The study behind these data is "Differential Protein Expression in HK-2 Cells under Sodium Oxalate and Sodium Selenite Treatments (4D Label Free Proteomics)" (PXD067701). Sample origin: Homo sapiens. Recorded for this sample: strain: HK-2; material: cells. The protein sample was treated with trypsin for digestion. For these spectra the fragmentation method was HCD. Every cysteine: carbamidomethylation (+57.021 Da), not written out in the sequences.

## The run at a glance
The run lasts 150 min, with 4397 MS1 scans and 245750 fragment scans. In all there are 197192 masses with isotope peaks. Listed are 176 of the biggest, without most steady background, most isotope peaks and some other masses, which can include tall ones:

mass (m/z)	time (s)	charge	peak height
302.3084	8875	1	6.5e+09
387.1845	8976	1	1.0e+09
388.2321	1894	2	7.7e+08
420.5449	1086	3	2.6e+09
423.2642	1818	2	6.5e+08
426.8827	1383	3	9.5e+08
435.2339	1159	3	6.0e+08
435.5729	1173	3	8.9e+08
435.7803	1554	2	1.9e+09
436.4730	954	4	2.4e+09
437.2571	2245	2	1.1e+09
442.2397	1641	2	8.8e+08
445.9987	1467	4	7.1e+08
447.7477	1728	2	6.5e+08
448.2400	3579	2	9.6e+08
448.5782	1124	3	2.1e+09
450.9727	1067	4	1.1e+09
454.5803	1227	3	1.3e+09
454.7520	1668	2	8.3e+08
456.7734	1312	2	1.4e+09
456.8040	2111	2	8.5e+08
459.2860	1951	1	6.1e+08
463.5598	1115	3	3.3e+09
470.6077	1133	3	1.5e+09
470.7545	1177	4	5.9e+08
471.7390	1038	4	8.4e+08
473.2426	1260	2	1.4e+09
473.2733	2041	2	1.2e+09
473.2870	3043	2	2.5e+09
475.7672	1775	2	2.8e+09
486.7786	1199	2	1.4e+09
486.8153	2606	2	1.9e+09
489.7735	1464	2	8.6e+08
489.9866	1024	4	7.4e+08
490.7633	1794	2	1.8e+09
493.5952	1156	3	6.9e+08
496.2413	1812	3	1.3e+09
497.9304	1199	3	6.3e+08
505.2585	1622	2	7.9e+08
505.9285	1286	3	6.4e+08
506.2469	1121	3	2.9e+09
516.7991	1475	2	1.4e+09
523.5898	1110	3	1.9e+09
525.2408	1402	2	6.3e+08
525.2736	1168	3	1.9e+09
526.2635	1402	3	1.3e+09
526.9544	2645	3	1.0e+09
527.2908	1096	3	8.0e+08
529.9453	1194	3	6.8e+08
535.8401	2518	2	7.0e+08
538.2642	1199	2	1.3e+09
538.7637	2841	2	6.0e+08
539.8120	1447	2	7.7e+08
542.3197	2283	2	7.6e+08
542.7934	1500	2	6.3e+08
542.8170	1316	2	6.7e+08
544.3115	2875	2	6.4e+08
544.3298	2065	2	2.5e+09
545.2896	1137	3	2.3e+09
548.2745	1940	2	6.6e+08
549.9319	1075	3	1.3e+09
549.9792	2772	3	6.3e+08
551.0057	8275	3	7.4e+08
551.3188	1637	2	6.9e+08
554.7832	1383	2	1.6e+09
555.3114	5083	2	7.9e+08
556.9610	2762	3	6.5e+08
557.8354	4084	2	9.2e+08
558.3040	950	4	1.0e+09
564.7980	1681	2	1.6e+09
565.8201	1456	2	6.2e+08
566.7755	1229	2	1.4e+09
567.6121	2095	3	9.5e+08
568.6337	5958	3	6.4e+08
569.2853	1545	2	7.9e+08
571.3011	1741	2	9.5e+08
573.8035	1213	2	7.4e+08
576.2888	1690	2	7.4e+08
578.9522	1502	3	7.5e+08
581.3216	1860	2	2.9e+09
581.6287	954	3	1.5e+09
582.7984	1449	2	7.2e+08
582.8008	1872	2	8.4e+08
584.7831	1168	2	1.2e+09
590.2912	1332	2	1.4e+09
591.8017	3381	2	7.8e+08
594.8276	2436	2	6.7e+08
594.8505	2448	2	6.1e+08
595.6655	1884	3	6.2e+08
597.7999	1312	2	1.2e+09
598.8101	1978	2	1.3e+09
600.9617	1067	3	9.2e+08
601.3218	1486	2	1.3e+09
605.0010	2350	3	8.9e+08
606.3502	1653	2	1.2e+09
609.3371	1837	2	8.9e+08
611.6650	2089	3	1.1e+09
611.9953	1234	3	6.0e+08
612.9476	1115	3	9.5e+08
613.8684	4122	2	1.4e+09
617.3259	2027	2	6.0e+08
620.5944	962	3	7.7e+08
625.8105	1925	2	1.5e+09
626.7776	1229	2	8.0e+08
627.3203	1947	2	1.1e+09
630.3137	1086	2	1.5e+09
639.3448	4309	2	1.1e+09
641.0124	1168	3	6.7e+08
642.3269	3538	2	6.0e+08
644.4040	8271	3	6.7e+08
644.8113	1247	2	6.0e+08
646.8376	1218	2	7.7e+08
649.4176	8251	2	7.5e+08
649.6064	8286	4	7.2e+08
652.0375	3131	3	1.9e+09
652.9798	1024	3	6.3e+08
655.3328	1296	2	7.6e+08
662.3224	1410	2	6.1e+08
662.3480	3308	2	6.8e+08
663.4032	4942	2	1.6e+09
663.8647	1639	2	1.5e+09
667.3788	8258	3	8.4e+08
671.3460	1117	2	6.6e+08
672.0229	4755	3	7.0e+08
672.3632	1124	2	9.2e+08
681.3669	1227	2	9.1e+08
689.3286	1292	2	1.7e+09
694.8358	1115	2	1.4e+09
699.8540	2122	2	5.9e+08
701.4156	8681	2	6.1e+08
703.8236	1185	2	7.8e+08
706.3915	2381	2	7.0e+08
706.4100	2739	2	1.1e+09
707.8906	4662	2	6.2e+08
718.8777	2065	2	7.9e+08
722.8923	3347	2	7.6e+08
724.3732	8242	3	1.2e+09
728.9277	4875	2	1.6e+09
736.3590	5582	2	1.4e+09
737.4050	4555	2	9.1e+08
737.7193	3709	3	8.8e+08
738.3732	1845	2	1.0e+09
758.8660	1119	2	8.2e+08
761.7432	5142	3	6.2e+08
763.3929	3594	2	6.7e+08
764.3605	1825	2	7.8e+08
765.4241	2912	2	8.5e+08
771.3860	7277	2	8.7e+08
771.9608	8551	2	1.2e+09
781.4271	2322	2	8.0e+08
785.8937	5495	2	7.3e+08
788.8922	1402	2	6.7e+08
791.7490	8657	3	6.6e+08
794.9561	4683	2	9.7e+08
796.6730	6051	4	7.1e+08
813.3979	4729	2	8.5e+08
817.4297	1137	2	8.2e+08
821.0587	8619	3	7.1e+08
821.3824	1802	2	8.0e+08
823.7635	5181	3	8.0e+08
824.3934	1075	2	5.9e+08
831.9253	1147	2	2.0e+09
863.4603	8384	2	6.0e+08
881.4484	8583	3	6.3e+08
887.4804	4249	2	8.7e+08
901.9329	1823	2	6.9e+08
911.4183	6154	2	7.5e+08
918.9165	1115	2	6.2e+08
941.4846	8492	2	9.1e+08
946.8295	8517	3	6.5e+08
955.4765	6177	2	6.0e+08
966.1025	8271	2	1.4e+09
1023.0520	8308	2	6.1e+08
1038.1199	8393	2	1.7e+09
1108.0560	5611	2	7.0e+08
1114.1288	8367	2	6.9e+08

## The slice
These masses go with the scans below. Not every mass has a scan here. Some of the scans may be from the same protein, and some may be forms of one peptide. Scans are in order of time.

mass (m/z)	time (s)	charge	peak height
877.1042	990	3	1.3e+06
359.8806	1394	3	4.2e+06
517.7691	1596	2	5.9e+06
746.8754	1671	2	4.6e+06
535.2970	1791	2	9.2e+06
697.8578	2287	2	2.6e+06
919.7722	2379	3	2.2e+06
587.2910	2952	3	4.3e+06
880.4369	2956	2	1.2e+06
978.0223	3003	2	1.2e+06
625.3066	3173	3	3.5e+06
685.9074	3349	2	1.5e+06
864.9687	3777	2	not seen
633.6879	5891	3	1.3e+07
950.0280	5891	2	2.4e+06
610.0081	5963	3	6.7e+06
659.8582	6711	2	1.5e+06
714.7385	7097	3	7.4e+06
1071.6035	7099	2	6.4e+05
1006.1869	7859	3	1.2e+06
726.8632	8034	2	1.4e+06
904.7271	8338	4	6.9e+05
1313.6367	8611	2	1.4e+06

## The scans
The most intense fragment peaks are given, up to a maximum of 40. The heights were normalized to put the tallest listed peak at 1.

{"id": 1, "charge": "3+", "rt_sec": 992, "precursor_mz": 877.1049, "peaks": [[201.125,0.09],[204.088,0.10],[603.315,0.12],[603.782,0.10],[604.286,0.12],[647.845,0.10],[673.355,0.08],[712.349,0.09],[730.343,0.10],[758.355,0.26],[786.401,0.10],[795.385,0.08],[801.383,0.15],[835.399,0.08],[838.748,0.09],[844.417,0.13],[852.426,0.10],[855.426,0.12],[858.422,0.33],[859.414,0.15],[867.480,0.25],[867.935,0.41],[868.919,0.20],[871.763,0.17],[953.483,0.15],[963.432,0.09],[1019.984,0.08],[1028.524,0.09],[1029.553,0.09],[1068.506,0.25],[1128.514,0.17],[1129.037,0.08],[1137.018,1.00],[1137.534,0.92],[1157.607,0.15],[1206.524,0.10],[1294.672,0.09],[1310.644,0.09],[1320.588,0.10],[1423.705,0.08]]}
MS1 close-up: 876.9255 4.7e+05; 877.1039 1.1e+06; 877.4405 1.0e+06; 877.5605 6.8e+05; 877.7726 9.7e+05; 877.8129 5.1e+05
Explained peaks:
201.125  a2
603.782  b10++
604.286  b10++ isotope
758.355  y20+++
835.399  b7
838.748  y22+++
852.426  y8
953.483  y9
1019.984  y18++
1068.506  y10
1128.514  y20-NH3++
1137.018  y20++
1206.524  b10
1310.644  y12
1423.705  y13
Top candidate: DLKPHEDQQDINKDTSESTTTVK [highly likely, 90%]

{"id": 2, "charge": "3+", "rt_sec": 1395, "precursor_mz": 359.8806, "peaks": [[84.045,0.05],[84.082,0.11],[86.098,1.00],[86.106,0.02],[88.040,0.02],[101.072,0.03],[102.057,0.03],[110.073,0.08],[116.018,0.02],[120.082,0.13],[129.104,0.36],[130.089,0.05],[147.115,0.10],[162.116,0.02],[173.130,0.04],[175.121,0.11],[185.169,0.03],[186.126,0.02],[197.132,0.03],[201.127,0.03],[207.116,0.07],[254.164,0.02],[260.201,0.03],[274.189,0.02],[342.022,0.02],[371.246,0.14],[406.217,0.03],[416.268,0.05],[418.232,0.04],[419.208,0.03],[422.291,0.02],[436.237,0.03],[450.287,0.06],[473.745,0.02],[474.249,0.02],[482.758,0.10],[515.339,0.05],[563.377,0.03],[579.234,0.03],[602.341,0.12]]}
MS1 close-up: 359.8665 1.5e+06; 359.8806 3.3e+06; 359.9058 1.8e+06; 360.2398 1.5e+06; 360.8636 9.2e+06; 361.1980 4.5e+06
Explained peaks:
84.045  immonium Q-NH3
84.082  immonium K-NH3
86.098  immonium L/I
101.072  immonium Q
120.082  immonium F
129.104  y1-H2O
130.089  y1-NH3
147.115  y1
173.130  a2
197.132  internal PV
201.127  b2
406.217  y3
602.341  y5
Top candidate: LSFKPVMQK [more likely than not, 75%]

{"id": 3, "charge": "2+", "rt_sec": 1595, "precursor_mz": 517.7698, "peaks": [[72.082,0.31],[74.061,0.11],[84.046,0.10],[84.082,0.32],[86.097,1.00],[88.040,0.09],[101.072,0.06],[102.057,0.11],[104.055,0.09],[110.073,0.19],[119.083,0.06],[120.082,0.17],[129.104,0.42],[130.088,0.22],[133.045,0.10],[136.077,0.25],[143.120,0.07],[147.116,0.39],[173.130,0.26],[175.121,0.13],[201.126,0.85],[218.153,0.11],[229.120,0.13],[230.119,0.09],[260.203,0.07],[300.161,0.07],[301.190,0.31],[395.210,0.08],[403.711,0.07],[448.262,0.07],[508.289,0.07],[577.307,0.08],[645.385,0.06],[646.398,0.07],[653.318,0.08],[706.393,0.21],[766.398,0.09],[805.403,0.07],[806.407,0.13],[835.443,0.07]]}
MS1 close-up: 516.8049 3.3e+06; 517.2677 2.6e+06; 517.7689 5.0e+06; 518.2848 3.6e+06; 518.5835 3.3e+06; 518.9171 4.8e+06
Explained peaks:
74.061  immonium T
84.046  immonium E-H2O
84.082  immonium K-NH3
86.097  immonium L/I
88.040  a1
101.072  immonium Q
102.057  immonium E
120.082  immonium F
129.104  y1-H2O
130.088  y1-NH3
147.116  y1
201.126  a2
229.120  b2
301.190  y3
403.711  y7++
448.262  y4
577.307  y5
806.407  y7
Top candidate: DITQEFPGK [almost certain, 98%]

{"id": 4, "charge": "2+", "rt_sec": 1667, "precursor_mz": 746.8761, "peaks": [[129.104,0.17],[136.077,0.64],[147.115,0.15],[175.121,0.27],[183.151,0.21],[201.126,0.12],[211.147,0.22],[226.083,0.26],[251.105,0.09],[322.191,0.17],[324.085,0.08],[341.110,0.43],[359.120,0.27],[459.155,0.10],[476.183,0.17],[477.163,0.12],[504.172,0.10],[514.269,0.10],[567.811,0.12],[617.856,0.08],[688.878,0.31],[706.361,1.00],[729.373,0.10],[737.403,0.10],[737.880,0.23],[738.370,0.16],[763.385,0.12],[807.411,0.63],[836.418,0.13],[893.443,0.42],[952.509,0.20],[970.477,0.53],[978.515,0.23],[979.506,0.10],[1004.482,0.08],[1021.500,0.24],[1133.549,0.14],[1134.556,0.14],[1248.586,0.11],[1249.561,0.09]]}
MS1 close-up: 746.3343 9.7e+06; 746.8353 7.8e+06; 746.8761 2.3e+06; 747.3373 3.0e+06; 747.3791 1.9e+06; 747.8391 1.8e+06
Explained peaks:
136.077  immonium Y
175.121  y1
836.418  y7
893.443  y8
1004.482  y9-NH3
1021.500  y9
Top candidate: AADTLQGPMQAAYR [highly likely, 90%]

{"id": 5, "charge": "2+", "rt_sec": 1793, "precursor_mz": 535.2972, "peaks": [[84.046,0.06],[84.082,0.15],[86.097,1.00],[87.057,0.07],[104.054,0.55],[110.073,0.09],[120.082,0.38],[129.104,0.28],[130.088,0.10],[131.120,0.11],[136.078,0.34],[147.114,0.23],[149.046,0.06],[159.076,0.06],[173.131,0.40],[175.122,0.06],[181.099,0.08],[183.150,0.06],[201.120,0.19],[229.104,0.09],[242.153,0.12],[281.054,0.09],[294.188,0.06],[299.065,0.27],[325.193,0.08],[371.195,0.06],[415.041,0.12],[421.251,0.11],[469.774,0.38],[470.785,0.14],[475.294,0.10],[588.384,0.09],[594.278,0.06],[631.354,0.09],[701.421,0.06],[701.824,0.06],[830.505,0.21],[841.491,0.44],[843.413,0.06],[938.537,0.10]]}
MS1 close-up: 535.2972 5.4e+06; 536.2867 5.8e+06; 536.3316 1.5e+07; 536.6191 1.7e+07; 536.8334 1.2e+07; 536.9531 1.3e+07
Explained peaks:
84.046  immonium E-H2O
84.082  immonium K-NH3
86.097  immonium L/I
87.057  immonium N
104.054  immonium M
129.104  y1-H2O
130.088  y1-NH3
147.114  y1
229.104  b2
242.153  internal LQ
325.193  internal PIN
371.195  internal LQE
421.251  y7++
469.774  y8++
631.354  y5
841.491  y7
938.537  y8
Top candidate: MPPINLQEK [almost certain, 98%]

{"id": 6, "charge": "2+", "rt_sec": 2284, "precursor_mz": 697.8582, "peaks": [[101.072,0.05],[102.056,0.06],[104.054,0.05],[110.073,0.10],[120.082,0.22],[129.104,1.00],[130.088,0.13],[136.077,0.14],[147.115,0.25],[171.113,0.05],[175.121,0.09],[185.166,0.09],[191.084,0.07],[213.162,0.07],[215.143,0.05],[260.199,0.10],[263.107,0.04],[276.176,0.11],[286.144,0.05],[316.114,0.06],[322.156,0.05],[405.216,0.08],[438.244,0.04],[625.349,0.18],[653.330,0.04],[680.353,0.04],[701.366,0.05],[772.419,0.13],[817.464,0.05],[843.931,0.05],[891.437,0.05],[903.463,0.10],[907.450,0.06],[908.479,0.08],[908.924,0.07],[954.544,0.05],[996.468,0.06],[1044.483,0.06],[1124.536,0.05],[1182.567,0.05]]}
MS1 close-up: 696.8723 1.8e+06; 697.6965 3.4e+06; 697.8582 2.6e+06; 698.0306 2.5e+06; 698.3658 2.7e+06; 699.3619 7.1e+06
Explained peaks:
101.072  immonium Q
104.054  immonium M
120.082  immonium F
136.077  immonium Y
175.121  y1
215.143  b2
625.349  y5
772.419  y6
903.463  y7
Top candidate: LTNYMFPQQPR [almost certain, 99%]

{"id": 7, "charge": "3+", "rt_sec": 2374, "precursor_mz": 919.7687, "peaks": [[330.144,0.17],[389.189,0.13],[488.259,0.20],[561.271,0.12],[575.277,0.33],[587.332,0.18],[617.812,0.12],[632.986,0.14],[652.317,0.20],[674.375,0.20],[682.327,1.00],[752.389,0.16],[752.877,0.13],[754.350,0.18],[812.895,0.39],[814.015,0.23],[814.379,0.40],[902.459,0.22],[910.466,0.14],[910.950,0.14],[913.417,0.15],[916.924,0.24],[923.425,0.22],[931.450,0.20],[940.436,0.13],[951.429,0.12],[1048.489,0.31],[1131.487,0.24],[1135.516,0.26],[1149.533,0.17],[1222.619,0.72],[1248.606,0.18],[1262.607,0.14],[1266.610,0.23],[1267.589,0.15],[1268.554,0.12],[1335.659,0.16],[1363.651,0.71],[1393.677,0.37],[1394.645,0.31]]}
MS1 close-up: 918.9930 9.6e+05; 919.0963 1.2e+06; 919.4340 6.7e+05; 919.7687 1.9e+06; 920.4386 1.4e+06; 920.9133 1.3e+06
Explained peaks: no ion series assigned
Top candidate: unknown

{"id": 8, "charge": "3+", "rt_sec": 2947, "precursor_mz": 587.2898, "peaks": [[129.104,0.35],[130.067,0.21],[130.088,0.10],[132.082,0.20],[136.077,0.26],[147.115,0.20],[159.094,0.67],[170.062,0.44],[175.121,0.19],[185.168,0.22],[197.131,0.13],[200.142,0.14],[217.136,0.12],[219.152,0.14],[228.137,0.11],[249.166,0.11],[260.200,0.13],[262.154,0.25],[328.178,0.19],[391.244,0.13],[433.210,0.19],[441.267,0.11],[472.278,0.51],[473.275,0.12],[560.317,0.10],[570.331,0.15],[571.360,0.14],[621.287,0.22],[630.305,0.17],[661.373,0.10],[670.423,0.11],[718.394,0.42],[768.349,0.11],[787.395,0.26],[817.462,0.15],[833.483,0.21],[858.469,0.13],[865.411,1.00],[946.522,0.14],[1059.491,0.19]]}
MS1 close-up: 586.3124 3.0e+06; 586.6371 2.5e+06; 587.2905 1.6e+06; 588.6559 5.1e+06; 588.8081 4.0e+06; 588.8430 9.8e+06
Explained peaks:
159.094  immonium W
175.121  y1
433.210  y8++
621.287  y6
630.305  y12++
768.349  y7
787.395  y16++
865.411  y8
1059.491  y10
Top candidate: WGGSLSLGHPFGATGCR [highly likely, 90%]

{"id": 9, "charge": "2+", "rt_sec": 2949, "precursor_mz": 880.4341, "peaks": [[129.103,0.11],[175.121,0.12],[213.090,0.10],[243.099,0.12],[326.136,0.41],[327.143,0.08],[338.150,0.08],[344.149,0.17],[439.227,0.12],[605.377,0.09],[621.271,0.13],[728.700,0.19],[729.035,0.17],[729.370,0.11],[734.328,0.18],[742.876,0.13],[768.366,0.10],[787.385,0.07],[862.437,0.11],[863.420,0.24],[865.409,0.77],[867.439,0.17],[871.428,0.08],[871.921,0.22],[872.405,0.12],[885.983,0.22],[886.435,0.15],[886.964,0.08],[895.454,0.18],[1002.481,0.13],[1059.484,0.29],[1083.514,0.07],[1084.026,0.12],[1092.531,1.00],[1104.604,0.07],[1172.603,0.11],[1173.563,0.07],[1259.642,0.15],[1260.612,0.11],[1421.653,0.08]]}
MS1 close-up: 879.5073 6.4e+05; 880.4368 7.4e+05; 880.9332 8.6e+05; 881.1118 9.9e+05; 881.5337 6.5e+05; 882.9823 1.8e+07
The same neutral mass as scan 8, in a different charge state and at about the same time. The peaks in common include that scan's y1, y7, y8, y10 and y16++.
Explained peaks:
175.121  y1
439.227  b9-H2O++
621.271  y6
768.366  y7
787.385  y16++
865.409  y8
871.428  precursor-H2O++
871.921  precursor-NH3++
895.454  b9
1002.481  y9
1059.484  y10
Top candidate: WGGSLSLGHPFGATGCR [highly likely, 85%]

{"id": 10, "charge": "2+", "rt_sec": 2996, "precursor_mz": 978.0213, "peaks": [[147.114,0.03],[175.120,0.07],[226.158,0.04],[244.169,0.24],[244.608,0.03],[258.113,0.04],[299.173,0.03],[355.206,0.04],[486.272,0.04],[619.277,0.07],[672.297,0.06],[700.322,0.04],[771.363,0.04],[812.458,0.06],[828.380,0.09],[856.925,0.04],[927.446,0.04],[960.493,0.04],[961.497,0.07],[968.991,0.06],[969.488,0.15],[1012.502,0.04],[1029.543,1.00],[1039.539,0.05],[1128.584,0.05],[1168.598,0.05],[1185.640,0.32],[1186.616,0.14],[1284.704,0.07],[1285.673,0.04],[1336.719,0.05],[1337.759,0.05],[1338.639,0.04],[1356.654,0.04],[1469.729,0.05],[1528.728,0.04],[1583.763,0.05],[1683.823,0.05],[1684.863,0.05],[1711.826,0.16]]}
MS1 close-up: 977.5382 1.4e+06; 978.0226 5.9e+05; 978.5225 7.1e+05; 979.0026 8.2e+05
Explained peaks:
147.114  y1
244.169  y2
486.272  y4
619.277  b5
812.458  y14++
968.991  precursor-H2O++
969.488  precursor-NH3++
1029.543  y9
1039.539  b9
1168.598  b10
1338.639  b12-H2O
1356.654  b12
1469.729  b13
1583.763  b14
1711.826  b15
Top candidate: MAEMRPPLIETSINQPK [almost certain, 99%]

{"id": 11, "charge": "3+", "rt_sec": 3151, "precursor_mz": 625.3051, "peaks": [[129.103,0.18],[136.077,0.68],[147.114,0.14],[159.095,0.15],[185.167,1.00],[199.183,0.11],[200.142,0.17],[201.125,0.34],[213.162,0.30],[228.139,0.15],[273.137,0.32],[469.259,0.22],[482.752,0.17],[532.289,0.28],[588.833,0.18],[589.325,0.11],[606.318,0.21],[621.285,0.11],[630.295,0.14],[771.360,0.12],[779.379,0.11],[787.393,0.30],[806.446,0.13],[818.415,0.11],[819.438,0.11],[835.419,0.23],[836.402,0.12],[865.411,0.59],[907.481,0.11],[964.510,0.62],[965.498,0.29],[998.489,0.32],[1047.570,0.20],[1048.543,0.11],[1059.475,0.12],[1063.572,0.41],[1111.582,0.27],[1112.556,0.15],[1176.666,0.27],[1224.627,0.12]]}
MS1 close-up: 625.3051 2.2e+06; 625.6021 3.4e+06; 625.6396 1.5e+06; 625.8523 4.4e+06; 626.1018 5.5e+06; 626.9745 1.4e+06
Relative to scan 9, the neutral mass is about 114.04 Da heavier. Recurring here: that scan's y6, y8, y10 and y16++.
Explained peaks:
159.095  immonium W
273.137  a2
621.285  y6
787.393  y16++
865.411  y8
1059.475  y10
Top candidate: NWGGSLSLGHPFGATGCR [highly likely, 85%]

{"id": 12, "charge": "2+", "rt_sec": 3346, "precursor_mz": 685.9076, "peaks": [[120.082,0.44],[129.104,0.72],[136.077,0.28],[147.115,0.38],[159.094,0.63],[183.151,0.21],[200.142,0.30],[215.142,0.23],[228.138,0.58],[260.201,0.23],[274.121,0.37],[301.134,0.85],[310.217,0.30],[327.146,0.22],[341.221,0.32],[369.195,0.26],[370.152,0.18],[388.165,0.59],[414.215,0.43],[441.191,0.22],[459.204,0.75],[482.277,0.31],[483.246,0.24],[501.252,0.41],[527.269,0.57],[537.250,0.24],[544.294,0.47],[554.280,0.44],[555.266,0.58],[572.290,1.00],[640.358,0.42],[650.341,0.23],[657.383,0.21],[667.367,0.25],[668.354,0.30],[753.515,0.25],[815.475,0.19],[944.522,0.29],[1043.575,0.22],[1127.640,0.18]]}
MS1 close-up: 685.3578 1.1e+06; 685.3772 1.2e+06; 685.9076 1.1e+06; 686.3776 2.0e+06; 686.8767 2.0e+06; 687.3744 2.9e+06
Explained peaks:
129.104  y1-H2O
147.115  y1
215.142  b2
310.217  b3-H2O
815.475  y8
944.522  y9
1043.575  y10
Top candidate: LTIVEASVNPISK [highly likely, 90%]

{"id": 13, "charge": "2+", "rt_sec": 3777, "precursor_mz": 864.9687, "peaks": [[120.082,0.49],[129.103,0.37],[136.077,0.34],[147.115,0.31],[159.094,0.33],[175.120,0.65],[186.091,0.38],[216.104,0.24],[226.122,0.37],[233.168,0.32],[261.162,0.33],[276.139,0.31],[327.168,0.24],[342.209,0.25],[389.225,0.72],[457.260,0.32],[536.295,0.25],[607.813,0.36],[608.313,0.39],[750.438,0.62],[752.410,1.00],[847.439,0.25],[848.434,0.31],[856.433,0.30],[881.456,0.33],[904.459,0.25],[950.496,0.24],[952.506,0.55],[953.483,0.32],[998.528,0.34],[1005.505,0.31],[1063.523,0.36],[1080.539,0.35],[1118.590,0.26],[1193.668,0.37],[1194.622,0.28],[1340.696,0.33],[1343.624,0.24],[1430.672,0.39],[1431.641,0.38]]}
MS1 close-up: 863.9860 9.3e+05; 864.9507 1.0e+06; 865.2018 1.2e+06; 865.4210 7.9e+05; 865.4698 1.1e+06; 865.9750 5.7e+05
Explained peaks:
120.082  immonium F
129.103  y1-H2O
147.115  y1
233.168  a2
261.162  b2
389.225  b3
536.295  b4
752.410  y7
856.433  precursor-NH3++
881.456  y8
952.506  y9
1063.523  y10-NH3
1080.539  y10
1194.622  b10-NH3
1340.696  y12
Top candidate: LFQFLQAEPHNSLGK [almost certain, 99%]

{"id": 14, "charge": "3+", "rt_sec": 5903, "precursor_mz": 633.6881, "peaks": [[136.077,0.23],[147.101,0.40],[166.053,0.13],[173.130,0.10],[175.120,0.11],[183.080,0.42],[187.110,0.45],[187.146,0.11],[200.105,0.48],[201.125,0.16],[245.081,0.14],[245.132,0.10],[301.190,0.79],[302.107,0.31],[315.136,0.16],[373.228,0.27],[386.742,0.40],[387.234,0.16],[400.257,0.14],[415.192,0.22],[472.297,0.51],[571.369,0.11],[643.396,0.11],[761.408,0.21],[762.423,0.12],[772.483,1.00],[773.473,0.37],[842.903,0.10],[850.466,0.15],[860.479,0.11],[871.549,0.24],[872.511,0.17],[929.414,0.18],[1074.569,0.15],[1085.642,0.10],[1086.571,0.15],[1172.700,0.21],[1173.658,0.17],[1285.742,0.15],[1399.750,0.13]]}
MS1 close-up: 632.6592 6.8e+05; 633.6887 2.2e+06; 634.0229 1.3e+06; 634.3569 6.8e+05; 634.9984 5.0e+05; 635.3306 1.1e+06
Explained peaks:
173.130  internal LS-CO
183.080  b2-NH3
187.110  y2-NH3
200.105  b2
201.125  internal LS
245.081  internal DE
245.132  internal PF
301.190  y3
315.136  b3
373.228  internal PFK
386.742  y7++
400.257  y4
472.297  internal VPFK
643.396  y12++
772.483  y7
850.466  y16++
871.549  y8
929.414  b9
1085.642  y10
1285.742  y12
Top candidate: AQDEGLLSDVVPFKVPGK [almost certain, 99%]

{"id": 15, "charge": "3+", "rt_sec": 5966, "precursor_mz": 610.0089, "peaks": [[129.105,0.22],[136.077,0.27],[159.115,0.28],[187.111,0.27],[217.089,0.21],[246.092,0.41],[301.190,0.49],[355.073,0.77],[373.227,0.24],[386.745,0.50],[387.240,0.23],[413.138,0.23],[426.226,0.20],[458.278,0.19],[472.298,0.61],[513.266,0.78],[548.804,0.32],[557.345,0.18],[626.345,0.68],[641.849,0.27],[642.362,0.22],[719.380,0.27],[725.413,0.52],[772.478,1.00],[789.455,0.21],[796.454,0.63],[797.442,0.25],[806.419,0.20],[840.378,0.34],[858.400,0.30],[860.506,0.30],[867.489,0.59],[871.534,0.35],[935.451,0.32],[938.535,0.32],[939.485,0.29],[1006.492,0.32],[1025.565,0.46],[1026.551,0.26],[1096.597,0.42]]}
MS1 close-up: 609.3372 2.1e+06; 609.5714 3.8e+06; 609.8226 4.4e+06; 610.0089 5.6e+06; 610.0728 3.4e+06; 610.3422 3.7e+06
Compared with scan 14, the neutral mass is about 71.04 Da lighter. The peaks in common include that scan's y3, y7, y7++ and y8.
Explained peaks:
129.105  y1-H2O
187.111  y2-NH3
301.190  y3
373.227  internal PFK
386.745  y7++
413.138  b4-NH3
472.298  internal VPFK
772.478  y7
840.378  b8-H2O
858.400  b8
871.534  y8
Top candidate: QDEGLLSDVVPFKVPGK [more likely than not, 80%]

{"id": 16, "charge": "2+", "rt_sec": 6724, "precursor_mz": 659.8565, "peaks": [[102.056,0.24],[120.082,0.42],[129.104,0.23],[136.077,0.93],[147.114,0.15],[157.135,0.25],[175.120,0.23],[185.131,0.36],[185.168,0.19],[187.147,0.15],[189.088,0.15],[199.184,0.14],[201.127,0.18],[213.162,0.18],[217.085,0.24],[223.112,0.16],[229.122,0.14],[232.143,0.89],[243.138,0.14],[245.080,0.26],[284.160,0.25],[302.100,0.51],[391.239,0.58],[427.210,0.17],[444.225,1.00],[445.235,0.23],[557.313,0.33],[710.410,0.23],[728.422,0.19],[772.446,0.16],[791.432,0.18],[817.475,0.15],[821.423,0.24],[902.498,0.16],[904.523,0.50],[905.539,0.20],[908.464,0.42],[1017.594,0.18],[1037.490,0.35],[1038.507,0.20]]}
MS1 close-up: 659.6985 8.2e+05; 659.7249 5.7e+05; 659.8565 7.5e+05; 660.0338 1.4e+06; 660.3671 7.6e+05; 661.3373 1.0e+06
Explained peaks:
102.056  immonium E
120.082  immonium F
129.104  y1-H2O
147.114  y1
217.085  a2
245.080  b2
302.100  b3
391.239  y3
791.432  y7
904.523  y8
1017.594  y9
Top candidate: DEGLLSDVVPFK [almost certain, 99%]

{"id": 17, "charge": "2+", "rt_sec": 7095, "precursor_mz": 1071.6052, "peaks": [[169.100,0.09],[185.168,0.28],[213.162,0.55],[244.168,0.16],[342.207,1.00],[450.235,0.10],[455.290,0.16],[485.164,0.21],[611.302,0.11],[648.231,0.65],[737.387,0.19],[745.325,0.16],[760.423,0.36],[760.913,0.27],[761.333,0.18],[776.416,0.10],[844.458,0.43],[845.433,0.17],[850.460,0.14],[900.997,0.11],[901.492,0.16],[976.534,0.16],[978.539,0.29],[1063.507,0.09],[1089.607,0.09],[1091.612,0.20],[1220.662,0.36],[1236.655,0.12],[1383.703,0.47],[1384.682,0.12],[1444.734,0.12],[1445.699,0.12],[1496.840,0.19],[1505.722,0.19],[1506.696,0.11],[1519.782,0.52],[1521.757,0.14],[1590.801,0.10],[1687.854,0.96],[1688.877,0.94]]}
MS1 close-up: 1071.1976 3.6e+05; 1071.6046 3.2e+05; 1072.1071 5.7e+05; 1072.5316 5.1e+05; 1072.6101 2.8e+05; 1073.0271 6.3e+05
Explained peaks:
185.168  a2
213.162  b2
244.168  y2
342.207  b3
455.290  b4
760.423  y14++
776.416  y7
844.458  y16++
900.997  y17++
901.492  y17++ isotope
976.534  y9
1089.607  y10
1519.782  y14
Top candidate: IVELPAPADFLSLSSETKPK [highly likely, 90%]

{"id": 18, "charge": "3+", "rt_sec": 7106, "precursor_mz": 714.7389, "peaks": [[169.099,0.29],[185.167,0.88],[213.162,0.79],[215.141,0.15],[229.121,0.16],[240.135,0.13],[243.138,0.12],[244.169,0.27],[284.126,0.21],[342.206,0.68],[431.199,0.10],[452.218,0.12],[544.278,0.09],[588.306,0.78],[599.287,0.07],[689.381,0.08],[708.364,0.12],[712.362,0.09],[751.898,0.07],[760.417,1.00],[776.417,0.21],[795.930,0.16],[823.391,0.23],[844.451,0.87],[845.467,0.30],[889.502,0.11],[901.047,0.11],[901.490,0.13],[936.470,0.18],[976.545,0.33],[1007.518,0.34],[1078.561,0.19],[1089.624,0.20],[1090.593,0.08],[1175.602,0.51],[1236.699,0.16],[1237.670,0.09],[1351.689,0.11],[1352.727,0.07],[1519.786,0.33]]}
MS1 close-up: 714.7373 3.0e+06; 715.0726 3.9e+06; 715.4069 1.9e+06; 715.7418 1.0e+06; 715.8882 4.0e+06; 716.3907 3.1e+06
The same neutral mass as scan 17, in a different charge state and at about the same time. The peaks in common include that scan's b3, y2, y7, y9, y10, y14, y14++ and y16++.
Explained peaks:
169.099  internal PA
185.167  a2
213.162  b2
215.141  internal EL-CO
229.121  internal VE
240.135  internal APA
243.138  internal EL
244.169  y2
284.126  internal PAD
342.206  b3
431.199  internal PADF
452.218  internal PAPAD
544.278  internal PADFL
599.287  internal PAPADF
689.381  y6
751.898  y14-NH3++
760.417  y14++
776.417  y7
795.930  y15++
844.451  y16++
889.502  y8
976.545  y9
1089.624  y10
1236.699  y11
1351.689  y12
1519.786  y14
Top candidate: IVELPAPADFLSLSSETKPK [almost certain, 99%]

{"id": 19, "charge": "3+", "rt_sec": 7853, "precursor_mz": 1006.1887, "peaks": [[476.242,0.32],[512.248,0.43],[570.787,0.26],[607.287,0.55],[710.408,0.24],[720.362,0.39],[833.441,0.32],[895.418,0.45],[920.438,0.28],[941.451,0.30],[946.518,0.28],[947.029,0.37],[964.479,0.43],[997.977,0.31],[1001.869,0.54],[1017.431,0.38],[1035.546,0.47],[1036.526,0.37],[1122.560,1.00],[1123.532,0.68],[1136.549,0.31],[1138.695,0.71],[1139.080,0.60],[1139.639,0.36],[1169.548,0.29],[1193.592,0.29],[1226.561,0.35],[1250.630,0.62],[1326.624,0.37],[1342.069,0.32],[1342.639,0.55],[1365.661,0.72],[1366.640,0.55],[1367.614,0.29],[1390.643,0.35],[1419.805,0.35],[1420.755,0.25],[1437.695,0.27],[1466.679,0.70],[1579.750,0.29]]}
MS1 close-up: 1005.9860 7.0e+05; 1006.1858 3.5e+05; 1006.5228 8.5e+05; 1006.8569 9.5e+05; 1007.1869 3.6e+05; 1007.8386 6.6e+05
Explained peaks:
476.242  y4
607.287  y5
720.362  y6
833.441  y7
964.479  y8
1122.560  y10
1193.592  y11
1250.630  y12
1365.661  y13
1466.679  y14
1579.750  y15
Top candidate: IKPYGTVTAANSSFLTDGASAMLIMAEEK [highly likely, 90%]

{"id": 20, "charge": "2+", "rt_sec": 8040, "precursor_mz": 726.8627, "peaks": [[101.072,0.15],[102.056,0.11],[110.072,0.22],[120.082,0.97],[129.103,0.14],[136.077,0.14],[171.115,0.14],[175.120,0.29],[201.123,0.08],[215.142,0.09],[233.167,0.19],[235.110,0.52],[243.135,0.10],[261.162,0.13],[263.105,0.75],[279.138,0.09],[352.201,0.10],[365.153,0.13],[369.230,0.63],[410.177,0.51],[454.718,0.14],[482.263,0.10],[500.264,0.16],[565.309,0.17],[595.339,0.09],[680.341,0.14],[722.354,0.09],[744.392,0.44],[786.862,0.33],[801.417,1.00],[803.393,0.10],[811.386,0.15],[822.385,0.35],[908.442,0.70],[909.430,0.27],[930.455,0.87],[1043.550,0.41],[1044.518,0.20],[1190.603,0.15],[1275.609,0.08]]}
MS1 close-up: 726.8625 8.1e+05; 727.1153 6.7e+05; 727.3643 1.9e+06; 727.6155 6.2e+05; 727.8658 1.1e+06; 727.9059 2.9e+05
Explained peaks:
102.056  immonium E
120.082  immonium F
175.120  y1
215.142  internal LE-CO
233.167  internal FL-CO
235.110  a2
243.135  internal LE
261.162  internal FL
263.105  b2
352.201  y3-NH3
369.230  y3
410.177  b3
500.264  y4
744.392  y6
801.417  y7
930.455  y8
1043.550  y9
1190.603  y10
Top candidate: DFFLEGPFMPPR [almost certain, 99%]

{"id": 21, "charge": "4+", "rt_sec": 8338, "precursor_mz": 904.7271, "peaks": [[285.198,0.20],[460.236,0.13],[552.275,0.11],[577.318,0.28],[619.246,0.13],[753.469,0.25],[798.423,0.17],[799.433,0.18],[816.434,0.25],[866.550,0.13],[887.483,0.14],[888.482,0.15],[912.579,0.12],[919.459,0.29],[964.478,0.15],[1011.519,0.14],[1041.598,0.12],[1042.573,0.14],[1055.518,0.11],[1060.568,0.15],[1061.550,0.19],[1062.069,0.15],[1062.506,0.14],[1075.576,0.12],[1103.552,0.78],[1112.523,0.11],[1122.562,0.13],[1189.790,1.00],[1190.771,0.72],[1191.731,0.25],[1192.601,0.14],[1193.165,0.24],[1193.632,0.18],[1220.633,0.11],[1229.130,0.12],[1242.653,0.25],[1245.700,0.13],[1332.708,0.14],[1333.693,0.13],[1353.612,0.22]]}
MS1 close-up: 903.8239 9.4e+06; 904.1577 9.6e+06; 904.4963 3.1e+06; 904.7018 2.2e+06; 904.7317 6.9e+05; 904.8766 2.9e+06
Explained peaks: no ion series assigned
Top candidate: unassigned

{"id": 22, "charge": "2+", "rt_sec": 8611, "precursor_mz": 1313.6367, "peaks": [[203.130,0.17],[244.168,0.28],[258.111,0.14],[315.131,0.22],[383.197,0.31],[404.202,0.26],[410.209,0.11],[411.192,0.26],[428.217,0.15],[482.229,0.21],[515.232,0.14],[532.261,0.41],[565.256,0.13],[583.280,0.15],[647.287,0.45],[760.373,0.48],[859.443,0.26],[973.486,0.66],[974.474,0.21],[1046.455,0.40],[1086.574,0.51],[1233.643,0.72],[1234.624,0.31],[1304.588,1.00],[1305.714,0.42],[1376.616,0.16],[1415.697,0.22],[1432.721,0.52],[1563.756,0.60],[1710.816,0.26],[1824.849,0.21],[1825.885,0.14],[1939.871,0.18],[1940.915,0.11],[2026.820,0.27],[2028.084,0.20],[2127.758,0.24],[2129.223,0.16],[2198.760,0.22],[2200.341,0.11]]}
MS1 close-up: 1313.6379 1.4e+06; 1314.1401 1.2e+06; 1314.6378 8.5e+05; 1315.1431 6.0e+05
Explained peaks:
244.168  y2
258.111  b2
315.131  b3
404.202  y3
410.209  b4-H2O
411.192  b4-NH3
428.217  b4
482.229  b5-NH3
515.232  y4-NH3
532.261  y4
583.280  b6-NH3
647.287  y5
760.373  y6
859.443  y7
973.486  y8
1046.455  b10-NH3
1086.574  y9
1233.643  y10
1304.588  b12-H2O
1415.697  y12-NH3
1432.721  y12
Top candidate: QEGIATSDNFMQAFLNVLDQCPK [almost certain, 99%]

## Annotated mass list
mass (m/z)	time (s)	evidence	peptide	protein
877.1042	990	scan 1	DLKPHEDQQDINKDTSESTTTVK	a variant or close relative of ERBIN
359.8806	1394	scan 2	LSFKPVMQK (uncertain)	EIF4G2, if the peptide is right
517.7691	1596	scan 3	DITQEFPGK	EIF4G2
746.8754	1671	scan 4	AADTLQGPMQAAYR	EDC4
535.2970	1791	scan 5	MPPINLQEK	EDC4
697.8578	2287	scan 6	LTNYMFPQQPR	ERBIN (or a close relative)
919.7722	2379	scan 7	unknown	-
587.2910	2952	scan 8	WGGSLSLGHPFGATGCR	HADHB
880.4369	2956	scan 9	WGGSLSLGHPFGATGCR	HADHB
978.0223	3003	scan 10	MAEMRPPLIETSINQPK	ERBIN
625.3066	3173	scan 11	NWGGSLSLGHPFGATGCR	HADHB
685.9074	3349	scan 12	LTIVEASVNPISK	ERBIN
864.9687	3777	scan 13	LFQFLQAEPHNSLGK	EDC4
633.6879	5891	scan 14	AQDEGLLSDVVPFKVPGK	HADHB
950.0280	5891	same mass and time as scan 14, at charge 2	AQDEGLLSDVVPFKVPGK	HADHB
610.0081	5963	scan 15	QDEGLLSDVVPFKVPGK (uncertain)	HADHB, if the peptide is right
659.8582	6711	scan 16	DEGLLSDVVPFK	HADHB
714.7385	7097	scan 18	IVELPAPADFLSLSSETKPK	EDC4
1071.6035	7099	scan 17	IVELPAPADFLSLSSETKPK	EDC4
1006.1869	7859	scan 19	IKPYGTVTAANSSFLTDGASAMLIMAEEK	HADHB
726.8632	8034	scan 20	DFFLEGPFMPPR	EIF4G2
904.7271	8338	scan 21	unknown	-
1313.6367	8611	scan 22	QEGIATSDNFMQAFLNVLDQCPK	EIF4G2

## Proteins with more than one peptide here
- Scans 1, 6, 10 and 12: 4 peptides of Erbin (ERBIN, Q96RT1) or of its close relatives.
- Scans 3, 20 and 22: 3 peptides of Eukaryotic translation initiation factor 4 gamma 2 (EIF4G2, P78344). These scans cover residues 349-360, 609-631 and 872-880 of its 907 residues. Scan 2 may belong here too.
- Scans 4, 5, 13, 17 and 18: 4 peptides of Enhancer of mRNA-decapping protein 4 (EDC4, Q6P2E9). These scans cover residues 69-77, 572-591, 1102-1115 and 1369-1383 of its 1401 residues.
- Scans 8, 9, 11, 14, 16 and 19: 5 peptides of Trifunctional enzyme subunit beta, mitochondrial (HADHB, P55084). These scans cover residues 255-272, 297-325 and 419-436 of its 474 residues. Scan 15 may belong here too.